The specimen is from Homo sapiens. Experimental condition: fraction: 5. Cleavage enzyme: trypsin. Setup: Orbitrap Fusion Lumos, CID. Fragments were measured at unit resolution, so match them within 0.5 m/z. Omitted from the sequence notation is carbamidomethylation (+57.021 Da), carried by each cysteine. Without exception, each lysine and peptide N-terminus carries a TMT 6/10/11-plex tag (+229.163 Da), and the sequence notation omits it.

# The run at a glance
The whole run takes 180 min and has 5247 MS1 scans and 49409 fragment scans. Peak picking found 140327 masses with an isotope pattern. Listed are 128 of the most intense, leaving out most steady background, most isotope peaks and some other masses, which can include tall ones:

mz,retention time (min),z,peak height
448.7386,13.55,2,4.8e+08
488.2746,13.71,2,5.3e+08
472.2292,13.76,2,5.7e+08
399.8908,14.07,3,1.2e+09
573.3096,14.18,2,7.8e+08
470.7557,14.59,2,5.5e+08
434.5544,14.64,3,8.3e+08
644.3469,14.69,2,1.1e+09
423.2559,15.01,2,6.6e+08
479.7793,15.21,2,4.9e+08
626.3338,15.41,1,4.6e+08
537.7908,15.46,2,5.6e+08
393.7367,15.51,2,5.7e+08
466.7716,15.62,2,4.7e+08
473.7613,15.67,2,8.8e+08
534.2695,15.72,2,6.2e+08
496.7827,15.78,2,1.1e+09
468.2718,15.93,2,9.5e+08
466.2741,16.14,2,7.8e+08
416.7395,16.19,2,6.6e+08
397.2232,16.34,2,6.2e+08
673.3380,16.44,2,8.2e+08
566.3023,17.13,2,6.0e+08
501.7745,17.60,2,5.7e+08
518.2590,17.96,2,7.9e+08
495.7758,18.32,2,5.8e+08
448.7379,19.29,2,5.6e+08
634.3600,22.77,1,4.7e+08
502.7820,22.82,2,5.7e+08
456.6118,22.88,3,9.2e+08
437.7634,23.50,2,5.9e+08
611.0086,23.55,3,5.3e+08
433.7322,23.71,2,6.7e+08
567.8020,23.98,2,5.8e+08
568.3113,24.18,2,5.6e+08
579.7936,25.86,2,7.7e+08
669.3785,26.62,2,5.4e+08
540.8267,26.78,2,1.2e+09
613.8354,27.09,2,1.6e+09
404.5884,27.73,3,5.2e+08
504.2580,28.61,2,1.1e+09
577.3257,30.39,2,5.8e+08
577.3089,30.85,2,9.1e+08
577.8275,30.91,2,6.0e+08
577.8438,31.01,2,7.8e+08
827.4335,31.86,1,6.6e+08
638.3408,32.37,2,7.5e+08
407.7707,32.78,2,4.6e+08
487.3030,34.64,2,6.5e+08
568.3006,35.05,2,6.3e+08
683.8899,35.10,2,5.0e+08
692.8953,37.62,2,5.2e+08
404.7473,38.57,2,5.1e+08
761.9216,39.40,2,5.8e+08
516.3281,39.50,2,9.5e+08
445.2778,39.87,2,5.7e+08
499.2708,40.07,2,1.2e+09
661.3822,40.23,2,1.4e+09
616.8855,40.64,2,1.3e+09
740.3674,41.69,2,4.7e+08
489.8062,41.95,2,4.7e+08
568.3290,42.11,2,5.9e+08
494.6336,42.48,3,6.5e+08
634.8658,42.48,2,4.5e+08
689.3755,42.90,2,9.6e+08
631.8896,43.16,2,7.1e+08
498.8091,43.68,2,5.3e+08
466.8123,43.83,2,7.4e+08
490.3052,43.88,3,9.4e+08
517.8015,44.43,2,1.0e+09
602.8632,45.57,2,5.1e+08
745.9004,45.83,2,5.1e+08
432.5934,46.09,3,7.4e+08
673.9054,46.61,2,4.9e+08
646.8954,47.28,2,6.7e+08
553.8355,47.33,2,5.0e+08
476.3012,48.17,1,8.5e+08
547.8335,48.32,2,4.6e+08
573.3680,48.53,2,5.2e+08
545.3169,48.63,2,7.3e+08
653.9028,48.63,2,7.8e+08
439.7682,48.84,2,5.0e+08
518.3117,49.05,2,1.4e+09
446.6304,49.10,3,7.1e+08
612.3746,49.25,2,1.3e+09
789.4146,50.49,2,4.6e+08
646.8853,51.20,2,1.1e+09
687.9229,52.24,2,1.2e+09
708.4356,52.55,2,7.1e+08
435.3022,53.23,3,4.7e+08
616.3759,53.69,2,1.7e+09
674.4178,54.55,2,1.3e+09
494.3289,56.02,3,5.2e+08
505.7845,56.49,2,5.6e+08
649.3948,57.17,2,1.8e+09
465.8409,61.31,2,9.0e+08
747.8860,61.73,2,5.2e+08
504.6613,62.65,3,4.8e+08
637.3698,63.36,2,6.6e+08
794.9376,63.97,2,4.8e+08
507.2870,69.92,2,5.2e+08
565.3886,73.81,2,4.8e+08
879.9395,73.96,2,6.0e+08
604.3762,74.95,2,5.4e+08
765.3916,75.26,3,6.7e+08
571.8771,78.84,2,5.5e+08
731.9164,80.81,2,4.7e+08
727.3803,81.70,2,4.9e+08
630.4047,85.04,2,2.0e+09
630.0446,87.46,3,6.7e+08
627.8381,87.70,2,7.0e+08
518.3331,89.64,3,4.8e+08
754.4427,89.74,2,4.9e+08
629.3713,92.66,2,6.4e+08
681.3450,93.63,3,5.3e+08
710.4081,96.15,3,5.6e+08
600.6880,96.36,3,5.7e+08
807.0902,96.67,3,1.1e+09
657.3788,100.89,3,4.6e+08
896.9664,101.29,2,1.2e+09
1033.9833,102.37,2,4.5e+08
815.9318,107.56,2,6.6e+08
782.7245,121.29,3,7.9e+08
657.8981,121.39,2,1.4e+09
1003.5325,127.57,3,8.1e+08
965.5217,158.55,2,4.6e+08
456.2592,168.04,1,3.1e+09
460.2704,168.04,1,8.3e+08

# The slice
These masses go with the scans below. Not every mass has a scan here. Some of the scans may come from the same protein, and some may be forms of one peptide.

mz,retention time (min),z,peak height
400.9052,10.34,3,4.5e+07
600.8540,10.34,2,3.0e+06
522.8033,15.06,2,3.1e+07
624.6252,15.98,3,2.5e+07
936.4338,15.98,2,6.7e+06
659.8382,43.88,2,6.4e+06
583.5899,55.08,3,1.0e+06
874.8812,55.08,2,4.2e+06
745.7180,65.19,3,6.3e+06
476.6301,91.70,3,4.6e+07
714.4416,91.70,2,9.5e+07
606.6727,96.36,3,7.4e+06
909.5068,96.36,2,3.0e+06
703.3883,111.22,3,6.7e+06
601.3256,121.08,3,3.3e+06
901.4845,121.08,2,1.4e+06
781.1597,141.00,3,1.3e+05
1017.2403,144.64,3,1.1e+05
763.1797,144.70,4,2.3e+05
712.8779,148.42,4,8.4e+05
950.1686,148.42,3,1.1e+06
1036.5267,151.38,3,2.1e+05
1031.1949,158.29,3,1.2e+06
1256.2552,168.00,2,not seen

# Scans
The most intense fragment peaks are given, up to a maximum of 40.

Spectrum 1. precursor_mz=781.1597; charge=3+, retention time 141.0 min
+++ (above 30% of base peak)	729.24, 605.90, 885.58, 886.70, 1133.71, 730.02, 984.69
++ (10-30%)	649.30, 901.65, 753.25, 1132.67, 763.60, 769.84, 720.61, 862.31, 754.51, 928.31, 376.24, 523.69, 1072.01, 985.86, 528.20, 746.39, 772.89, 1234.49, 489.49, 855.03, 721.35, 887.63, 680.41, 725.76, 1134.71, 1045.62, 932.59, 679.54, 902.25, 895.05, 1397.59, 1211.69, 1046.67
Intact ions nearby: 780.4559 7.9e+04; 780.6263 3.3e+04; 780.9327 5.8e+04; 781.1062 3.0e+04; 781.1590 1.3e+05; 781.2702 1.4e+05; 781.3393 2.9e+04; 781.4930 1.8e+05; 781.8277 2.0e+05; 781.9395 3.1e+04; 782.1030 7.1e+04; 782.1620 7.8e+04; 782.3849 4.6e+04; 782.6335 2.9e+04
Putative peptide: AQVPPPLLSPQVPVSLLK, 90%
Protein: Trinucleotide repeat-containing gene 6A protein (TNRC6A, Q8NDV7)
Ion assignments: 376.24 y1, 489.49 y2, 885.58 y6, 984.69 y7, 649.30 y10^2, 528.20 b3, 932.59 b7, 1045.62 b8, 1132.67 b9, 679.54 b11^2, 729.24 b12^2, 1211.69 b10-H2O, 985.86 y7+i

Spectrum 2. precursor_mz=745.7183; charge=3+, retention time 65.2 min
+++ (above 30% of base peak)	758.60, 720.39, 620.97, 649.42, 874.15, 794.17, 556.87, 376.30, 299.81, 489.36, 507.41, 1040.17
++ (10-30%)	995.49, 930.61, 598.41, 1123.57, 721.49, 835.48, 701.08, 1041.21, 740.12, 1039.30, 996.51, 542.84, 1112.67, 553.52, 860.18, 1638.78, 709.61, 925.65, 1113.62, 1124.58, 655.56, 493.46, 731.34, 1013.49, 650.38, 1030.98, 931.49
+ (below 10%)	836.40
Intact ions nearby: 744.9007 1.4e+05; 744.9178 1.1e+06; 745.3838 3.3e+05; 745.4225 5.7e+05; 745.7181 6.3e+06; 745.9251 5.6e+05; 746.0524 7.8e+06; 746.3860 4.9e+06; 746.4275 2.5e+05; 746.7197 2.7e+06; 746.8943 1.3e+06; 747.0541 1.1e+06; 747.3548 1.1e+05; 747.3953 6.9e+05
Putative peptide: RPDQTWVQCDACLK, 99%
Protein: MORC family CW-type zinc finger protein 3 (MORC3, Q14149)
Ion assignments: 376.30 y1, 489.36 y2, 649.42 y3, 720.39 y4, 835.48 y5, 995.49 y6, 1123.57 y7, 925.65 y13^2, 598.41 b3, 299.81 b3^2, 1013.49 b6, 507.41 b6^2, 1112.67 b7, 556.87 b7^2, 620.97 b8^2, 701.08 b9^2, 758.60 b10^2, 794.17 b11^2, 874.15 b12^2, 930.61 b13^2, 553.52 y7-H2O^2, 740.12 p-H2O^3, 650.38 y3+i, 721.49 y4+i, 836.40 y5+i, 1113.62 b7+i, 1124.58 y7+i

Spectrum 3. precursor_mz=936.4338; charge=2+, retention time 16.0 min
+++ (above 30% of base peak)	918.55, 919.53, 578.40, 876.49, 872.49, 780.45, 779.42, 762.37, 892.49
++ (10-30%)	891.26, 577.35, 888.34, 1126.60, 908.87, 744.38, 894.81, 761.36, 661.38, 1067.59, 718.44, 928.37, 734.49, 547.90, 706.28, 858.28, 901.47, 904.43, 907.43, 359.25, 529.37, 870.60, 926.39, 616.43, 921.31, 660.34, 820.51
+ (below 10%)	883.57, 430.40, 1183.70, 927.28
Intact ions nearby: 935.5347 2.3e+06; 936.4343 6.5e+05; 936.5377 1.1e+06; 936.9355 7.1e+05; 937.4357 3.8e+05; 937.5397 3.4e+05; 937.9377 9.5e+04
Putative peptide: AECSQCSNNESK, 90%
Protein: MORC family CW-type zinc finger protein 3 (MORC3, Q14149)
Ion assignments: 706.28 y4, 820.51 y5, 907.43 y6, 1067.59 y7, 430.40 b2, 359.25 y1-NH3

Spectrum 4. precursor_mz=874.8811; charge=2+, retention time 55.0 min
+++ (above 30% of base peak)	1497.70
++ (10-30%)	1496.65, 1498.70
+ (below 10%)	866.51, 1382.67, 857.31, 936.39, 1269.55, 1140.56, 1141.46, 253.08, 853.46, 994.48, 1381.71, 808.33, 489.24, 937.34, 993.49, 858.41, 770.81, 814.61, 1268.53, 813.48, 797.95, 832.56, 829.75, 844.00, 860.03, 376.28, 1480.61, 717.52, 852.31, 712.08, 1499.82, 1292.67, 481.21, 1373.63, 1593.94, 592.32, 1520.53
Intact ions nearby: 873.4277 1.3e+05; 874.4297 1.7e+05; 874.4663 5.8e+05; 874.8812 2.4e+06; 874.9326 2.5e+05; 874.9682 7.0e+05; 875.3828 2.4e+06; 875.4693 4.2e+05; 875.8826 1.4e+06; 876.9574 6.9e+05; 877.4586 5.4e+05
Putative peptide: CQCEEGFQLDPH, 99%
Protein: Low-density lipoprotein receptor (LDLR, P01130)
Ion assignments: 253.08 y2, 481.21 y4, 813.48 y7, 936.39 b5, 993.49 b6, 1140.56 b7, 1268.53 b8, 1381.71 b9, 1496.65 b10, 592.32 y5-NH3, 937.34 b5+i

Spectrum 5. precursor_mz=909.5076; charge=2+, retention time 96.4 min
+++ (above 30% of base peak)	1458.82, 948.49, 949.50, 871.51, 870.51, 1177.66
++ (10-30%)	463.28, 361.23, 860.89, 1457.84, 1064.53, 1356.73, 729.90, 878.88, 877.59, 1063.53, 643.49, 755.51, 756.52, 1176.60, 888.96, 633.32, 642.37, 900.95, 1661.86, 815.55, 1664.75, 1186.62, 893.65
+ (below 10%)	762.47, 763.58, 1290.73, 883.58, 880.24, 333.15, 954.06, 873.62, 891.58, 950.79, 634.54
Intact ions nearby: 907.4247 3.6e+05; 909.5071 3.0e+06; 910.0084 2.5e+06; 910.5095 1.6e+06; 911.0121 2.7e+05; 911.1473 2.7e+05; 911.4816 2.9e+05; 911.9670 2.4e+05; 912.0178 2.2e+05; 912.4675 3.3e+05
Putative peptide: MPAILDGEEAVSK, 99%
Protein: Abasic site processing protein HMCES (HMCES, Q96FZ2)
Ion assignments: 463.28 y2, 633.32 y4, 762.47 y5, 891.58 y6, 948.49 y7, 1063.53 y8, 1176.60 y9, 1457.84 y12, 729.90 y12^2, 361.23 b1, 642.37 b4, 755.51 b5, 870.51 b6, 873.62 y6-H2O, 333.15 a1

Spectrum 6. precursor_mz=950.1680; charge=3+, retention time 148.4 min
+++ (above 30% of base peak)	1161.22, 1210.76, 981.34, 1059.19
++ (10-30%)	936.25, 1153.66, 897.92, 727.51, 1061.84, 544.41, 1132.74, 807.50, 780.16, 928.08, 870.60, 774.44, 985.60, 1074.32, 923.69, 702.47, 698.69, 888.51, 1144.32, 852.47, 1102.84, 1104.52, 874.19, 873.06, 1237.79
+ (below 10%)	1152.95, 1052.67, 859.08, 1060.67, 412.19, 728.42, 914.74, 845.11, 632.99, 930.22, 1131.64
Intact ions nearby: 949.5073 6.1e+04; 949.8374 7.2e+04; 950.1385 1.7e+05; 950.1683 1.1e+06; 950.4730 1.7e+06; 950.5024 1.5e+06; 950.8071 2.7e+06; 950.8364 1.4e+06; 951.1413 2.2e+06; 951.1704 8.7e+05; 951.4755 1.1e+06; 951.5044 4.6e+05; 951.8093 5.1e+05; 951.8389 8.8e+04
Putative peptide: AIVVDPVHGFMYWTDWGTPAK, 99%
Protein: Low-density lipoprotein receptor (LDLR, P01130)
Ion assignments: 544.41 y3, 702.47 y5, 888.51 y6, 1104.52 y8, 1061.84 y16^2, 1060.67 b8, 632.99 b10^2, 698.69 b11^2, 780.16 b12^2, 873.06 b13^2, 981.34 b15^2, 1074.32 b16^2, 1102.84 b17^2, 870.60 y6-H2O, 985.60 y7-H2O, 1052.67 y16-H2O^2, 914.74 b14-H2O^2, 1144.32 b18-H2O^2, 727.51 b5 or y10^2, 923.69 b14^2 or b7

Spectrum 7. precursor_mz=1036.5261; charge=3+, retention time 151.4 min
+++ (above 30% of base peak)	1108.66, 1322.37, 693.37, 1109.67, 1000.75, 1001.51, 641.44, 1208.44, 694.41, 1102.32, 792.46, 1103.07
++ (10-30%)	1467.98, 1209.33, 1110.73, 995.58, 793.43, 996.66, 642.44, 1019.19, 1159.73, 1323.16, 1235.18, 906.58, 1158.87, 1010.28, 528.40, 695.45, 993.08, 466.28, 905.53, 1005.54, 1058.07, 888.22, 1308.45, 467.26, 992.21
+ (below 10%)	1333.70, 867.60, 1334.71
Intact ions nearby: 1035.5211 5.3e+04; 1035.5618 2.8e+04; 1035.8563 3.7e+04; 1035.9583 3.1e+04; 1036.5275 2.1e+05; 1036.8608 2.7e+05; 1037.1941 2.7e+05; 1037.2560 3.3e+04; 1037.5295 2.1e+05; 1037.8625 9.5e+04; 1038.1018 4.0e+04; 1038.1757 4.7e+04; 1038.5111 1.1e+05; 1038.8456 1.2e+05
Putative peptide: ALNIPEQLPQWDM(+15.99)CNFLVNLQYR, 90%
Protein: Lysosomal protective protein (CTSA, P10619)
Ion assignments: 466.28 y3, 693.37 y5, 792.46 y6, 905.53 y7, 888.22 y13^2, 1000.75 y15^2, 528.40 b3, 641.44 b4, 867.60 b6, 995.58 b7, 1108.66 b8, 1333.70 b10, 1102.32 b16^2, 1158.87 b17^2, 1208.44 b18^2, 642.44 b4+i, 694.41 y5+i, 793.43 y6+i, 1109.67 b8+i, 1334.71 b10+i

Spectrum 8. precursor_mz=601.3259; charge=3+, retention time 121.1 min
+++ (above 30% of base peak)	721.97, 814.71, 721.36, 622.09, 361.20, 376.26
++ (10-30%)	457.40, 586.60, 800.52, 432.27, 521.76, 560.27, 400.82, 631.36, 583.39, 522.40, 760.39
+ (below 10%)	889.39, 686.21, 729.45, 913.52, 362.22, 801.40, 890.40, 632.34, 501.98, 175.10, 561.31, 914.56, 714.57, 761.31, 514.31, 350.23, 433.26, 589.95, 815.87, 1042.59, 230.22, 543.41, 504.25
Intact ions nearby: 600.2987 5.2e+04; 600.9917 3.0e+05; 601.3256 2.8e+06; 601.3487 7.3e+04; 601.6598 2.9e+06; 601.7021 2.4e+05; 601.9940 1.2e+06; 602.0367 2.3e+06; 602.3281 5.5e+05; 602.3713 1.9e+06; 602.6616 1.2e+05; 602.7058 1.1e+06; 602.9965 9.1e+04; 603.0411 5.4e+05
Putative peptide: EALSVALEEAQAWR, 99%
Protein: Growth factor receptor-bound protein 7 (GRB7, Q14451)
Ion assignments: 175.10 y1, 361.20 y2, 432.27 y3, 560.27 y4, 631.36 y5, 760.39 y6, 889.39 y7, 501.98 y8^2, 543.41 b3, 729.45 b5, 800.52 b6, 400.82 b6^2, 913.52 b7, 457.40 b7^2, 1042.59 b8, 521.76 b8^2, 622.09 b10^2, 686.21 b11^2, 721.36 b12^2, 814.71 b13^2, 586.60 b9^2 or y10^2, 362.22 y2+i, 433.26 y3+i, 561.31 y4+i, 632.34 y5+i, 761.31 y6+i, 801.40 b6+i, 914.56 b7+i

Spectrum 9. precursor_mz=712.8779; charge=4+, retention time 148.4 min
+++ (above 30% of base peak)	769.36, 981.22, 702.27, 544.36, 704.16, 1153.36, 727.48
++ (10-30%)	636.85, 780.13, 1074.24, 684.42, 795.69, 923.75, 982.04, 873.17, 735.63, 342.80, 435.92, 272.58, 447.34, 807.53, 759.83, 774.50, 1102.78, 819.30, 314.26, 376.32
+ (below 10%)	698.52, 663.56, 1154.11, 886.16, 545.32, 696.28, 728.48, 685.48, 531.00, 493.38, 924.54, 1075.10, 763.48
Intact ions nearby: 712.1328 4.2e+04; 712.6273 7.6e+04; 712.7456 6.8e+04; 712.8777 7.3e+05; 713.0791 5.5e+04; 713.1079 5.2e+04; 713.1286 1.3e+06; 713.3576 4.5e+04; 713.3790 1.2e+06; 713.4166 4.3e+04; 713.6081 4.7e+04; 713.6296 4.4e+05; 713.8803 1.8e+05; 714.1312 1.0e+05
The same neutral mass as scan 6, in a different charge state and at about the same time. The peaks in common include scan 6's b11^2, b12^2, b13^2, b15^2, b16^2, b17^2 and y3.
Putative peptide: AIVVDPVHGFMYWTDWGTPAK, 99%
Protein: Low-density lipoprotein receptor (LDLR, P01130)
Ion assignments: 376.32 y1, 447.34 y2, 544.36 y3, 531.00 b8^2, 698.52 b11^2, 780.13 b12^2, 873.17 b13^2, 923.75 b14^2, 981.22 b15^2, 1074.24 b16^2, 1102.78 b17^2, 1153.36 b18^2, 684.42 y5-H2O, 493.38 y7-H2O^2, 886.16 y13-H2O^2, 702.27 y5 or y16-H2O^3, 727.48 b5 or y10^2, 545.32 y3+i

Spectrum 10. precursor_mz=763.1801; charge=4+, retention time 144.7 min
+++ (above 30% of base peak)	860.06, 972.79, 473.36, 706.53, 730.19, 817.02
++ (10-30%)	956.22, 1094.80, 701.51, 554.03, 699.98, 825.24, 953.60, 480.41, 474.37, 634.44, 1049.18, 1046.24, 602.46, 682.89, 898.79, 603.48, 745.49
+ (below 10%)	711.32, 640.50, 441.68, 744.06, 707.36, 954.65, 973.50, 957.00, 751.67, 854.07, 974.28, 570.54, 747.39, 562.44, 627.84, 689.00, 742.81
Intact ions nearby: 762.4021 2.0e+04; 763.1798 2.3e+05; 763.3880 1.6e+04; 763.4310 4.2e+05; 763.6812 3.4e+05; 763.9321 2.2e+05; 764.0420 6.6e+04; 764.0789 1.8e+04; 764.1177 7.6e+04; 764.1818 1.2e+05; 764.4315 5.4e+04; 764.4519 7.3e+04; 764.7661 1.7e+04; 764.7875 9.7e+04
Putative peptide: LLALGQGAWDM(+15.99)IDSQVFKEPK, 99%
Protein: Negative elongation factor B (NELFB, Q8WX92)
Ion assignments: 473.36 y2, 602.46 y3, 480.41 y4^2, 554.03 y5^2, 825.24 y10^2, 898.79 y11^2, 956.22 y12^2, 1049.18 y13^2, 699.98 y13^3, 742.81 y15^3, 640.50 b4, 953.60 b8, 570.54 b9^2, 627.84 b10^2, 701.51 b11^2, 972.79 b16^2, 1046.24 b17^2, 474.37 y2+i, 954.65 b8+i

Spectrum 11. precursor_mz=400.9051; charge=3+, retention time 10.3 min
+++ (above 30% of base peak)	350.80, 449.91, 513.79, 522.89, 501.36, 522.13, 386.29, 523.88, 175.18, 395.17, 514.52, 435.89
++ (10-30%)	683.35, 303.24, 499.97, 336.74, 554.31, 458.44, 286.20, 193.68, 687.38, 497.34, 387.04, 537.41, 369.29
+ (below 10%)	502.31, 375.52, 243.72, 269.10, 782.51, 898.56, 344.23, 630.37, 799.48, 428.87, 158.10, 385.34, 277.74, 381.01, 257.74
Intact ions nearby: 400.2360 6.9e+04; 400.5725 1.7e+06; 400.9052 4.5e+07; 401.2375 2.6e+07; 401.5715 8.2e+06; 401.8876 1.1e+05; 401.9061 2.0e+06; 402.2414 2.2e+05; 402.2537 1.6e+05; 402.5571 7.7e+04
Putative peptide: RQGEVVQR, 99%
Protein: Negative elongation factor B (NELFB, Q8WX92)
Ion assignments: 175.18 y1, 303.24 y2, 501.36 y4, 630.37 y5, 687.38 y6, 344.23 y6^2, 386.29 b1, 193.68 b1^2, 257.74 b2^2, 350.80 b4^2, 799.48 b5, 898.56 b6, 449.91 b6^2, 513.79 b7^2, 158.10 y1-NH3, 385.34 y3-NH3, 497.34 b2-NH3, 554.31 b3-NH3, 782.51 b5-NH3, 286.20 y2-NH3 or b3^2, 395.17 p-H2O^3, 502.31 y4+i

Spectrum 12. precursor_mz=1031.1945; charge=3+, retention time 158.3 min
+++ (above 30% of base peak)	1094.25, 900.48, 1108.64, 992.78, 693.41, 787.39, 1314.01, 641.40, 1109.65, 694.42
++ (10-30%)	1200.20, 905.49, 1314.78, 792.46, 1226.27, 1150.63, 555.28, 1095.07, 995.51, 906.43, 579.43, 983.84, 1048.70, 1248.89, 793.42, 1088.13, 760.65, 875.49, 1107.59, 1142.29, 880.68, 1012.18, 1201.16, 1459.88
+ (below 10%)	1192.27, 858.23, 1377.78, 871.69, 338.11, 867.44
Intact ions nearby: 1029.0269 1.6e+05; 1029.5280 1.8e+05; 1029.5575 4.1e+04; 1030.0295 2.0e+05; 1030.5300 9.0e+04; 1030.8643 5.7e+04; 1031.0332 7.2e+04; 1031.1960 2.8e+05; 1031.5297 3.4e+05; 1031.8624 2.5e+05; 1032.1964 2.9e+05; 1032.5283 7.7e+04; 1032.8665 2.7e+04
Relative to scan 7, the neutral mass is about 15.99 Da lighter. Recurring here: that scan's b4, b6, b7, b8, y5, y6 and y7. Shifted by that mass, divided by the ion's charge: that scan's b16^2 to 1094.25, b17^2 to 1150.63, b18^2 to 1200.20, y15^2 to 992.78.
Putative peptide: ALNIPEQLPQWDMCNFLVNLQYR, 90%
Protein: Lysosomal protective protein (CTSA, P10619)
Ion assignments: 338.11 y2, 579.43 y4, 693.41 y5, 792.46 y6, 905.49 y7, 992.78 y15^2, 1226.27 y19^2, 641.40 b4, 867.44 b6, 995.51 b7, 1108.64 b8, 760.65 b11^2, 1094.25 b16^2, 1150.63 b17^2, 1200.20 b18^2, 1314.01 b20^2, 1377.78 b21^2, 694.42 y5+i, 793.42 y6+i, 906.43 y7+i, 1109.65 b8+i

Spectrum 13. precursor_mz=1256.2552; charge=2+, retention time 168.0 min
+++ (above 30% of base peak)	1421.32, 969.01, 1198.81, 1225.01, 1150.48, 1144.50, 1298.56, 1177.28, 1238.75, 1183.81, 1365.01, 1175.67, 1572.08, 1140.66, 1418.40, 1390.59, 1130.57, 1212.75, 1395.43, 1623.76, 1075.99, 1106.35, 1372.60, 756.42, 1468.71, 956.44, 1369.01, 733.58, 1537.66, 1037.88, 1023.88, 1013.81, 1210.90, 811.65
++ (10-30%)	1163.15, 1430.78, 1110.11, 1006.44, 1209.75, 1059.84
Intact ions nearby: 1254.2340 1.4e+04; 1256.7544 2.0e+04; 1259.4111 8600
Putative peptide: no reliable match

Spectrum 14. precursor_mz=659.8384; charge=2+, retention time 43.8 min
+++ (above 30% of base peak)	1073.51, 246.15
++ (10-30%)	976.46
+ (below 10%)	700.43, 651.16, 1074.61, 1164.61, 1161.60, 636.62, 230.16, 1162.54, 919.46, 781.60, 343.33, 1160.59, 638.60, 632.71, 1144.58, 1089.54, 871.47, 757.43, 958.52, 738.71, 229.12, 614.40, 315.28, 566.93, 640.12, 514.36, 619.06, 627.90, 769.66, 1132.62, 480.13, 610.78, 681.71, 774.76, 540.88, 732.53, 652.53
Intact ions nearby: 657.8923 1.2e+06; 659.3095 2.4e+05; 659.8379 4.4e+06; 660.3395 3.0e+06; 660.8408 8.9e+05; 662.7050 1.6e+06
Putative peptide: IGGGWGNSDAR, 99%
Protein: Trinucleotide repeat-containing gene 6A protein (TNRC6A, Q8NDV7)
Ion assignments: 246.15 y2, 919.46 y9, 976.46 y10, 343.33 b1, 514.36 b4, 700.43 b5, 757.43 b6, 871.47 b7, 1073.51 b9, 1144.58 b10, 229.12 y2-NH3, 315.28 a1, 1074.61 b9+i

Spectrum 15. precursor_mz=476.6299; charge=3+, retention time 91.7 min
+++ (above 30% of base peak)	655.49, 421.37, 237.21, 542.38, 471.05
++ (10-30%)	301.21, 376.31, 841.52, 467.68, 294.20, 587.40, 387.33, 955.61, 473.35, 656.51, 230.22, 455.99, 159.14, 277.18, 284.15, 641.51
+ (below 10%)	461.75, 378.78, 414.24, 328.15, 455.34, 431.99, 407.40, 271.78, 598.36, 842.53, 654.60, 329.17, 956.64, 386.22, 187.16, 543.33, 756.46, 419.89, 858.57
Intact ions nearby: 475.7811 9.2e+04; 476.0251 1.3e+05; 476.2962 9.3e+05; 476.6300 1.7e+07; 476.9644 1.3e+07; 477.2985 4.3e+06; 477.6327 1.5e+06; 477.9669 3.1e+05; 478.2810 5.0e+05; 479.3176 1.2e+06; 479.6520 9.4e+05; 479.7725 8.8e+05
Putative peptide: QLALWNPK, 90%; or RSPGGSALPK, 5%
Protein: Coronin-1C (CORO1C, Q9ULV4)
Ion assignments, assuming the first: 376.31 y1, 473.35 y2, 237.21 y2^2, 587.40 y3, 294.20 y3^2, 387.33 y4^2, 542.38 b3, 271.78 b3^2, 655.49 b4, 328.15 b4^2, 841.52 b5, 421.37 b5^2, 955.61 b6, 455.34 y2-H2O, 756.46 y4-NH3, 471.05 p-H2O^3, 159.14 immonium W, 543.33 b3+i, 656.51 b4+i, 842.53 b5+i, 956.64 b6+i

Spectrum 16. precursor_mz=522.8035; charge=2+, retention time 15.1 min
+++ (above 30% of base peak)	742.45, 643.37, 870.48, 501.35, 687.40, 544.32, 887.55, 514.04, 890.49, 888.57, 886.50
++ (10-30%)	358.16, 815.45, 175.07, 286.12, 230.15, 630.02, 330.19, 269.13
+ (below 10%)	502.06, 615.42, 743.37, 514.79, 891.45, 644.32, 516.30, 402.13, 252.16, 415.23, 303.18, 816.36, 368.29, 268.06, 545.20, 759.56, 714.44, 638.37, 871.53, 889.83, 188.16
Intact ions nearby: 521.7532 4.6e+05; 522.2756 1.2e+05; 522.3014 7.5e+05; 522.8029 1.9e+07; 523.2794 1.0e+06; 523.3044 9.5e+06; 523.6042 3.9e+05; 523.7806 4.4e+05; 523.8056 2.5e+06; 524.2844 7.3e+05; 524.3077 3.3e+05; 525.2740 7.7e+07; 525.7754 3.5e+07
Against scan 11, the neutral mass is about 156.10 Da lighter. Recurring here: that scan's y1, y2, y4 and y6. Moved by the same mass: that scan's b5 to 643.37 (b4 here), b6 to 742.45 (b5 here).
Putative peptide: QGEVVQR, 99%
Protein: Negative elongation factor B (NELFB, Q8WX92)
Ion assignments: 175.07 y1, 303.18 y2, 402.13 y3, 501.35 y4, 687.40 y6, 358.16 b1, 415.23 b2, 544.32 b3, 643.37 b4, 742.45 b5, 870.48 b6, 286.12 y2-NH3, 330.19 a1, 516.30 a3, 615.42 a4, 714.44 a5, 514.04 p-H2O^2, 545.20 b3+i, 644.32 b4+i, 743.37 b5+i, 871.53 b6+i

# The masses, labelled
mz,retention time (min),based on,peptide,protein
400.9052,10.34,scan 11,RQGEVVQR,NELFB
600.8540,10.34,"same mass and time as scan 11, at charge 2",RQGEVVQR,NELFB
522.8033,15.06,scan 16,QGEVVQR,NELFB
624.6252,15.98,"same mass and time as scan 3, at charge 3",AECSQCSNNESK,MORC3
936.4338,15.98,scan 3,AECSQCSNNESK,MORC3
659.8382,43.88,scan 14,IGGGWGNSDAR,TNRC6A
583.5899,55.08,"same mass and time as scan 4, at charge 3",CQCEEGFQLDPH,LDLR
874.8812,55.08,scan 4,CQCEEGFQLDPH,LDLR
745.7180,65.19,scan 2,RPDQTWVQCDACLK,MORC3
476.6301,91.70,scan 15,QLALWNPK,CORO1C
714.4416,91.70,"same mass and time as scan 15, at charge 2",QLALWNPK,CORO1C
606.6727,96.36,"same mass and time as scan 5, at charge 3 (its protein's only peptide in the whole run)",MPAILDGEEAVSK,HMCES (rests on one peptide)
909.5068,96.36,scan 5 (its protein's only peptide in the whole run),MPAILDGEEAVSK,HMCES (rests on one peptide)
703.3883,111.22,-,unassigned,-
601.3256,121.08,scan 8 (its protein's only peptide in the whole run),EALSVALEEAQAWR,GRB7 (rests on one peptide)
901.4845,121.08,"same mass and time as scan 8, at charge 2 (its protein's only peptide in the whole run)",EALSVALEEAQAWR,GRB7 (rests on one peptide)
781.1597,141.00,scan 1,AQVPPPLLSPQVPVSLLK,TNRC6A
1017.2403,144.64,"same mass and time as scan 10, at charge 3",LLALGQGAWDM(+15.99)IDSQVFKEPK,NELFB
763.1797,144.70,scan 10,LLALGQGAWDM(+15.99)IDSQVFKEPK,NELFB
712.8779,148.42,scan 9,AIVVDPVHGFMYWTDWGTPAK,LDLR
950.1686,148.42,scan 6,AIVVDPVHGFMYWTDWGTPAK,LDLR
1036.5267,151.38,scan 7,ALNIPEQLPQWDM(+15.99)CNFLVNLQYR,CTSA
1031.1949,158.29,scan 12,ALNIPEQLPQWDMCNFLVNLQYR,CTSA
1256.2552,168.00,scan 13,unassigned,-

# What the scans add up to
- Scans 1 and 14: 2 peptides of Trinucleotide repeat-containing gene 6A protein (TNRC6A, Q8NDV7). These scans cover residues 1364-1381 and 1754-1764 of its 1962 residues.
- Scans 2 and 3: 2 peptides of MORC family CW-type zinc finger protein 3 (MORC3, Q14149). These scans cover residues 405-418 and 795-806 of its 939 residues.
- Scans 4, 6 and 9: 2 peptides of Low-density lipoprotein receptor (LDLR, P01130). These scans cover residues 377-388 and 521-541 of its 860 residues.
- Scans 10, 11 and 16: 3 peptides of Negative elongation factor B (NELFB, Q8WX92). These scans cover residues 196-203 and 344-364 of its 580 residues.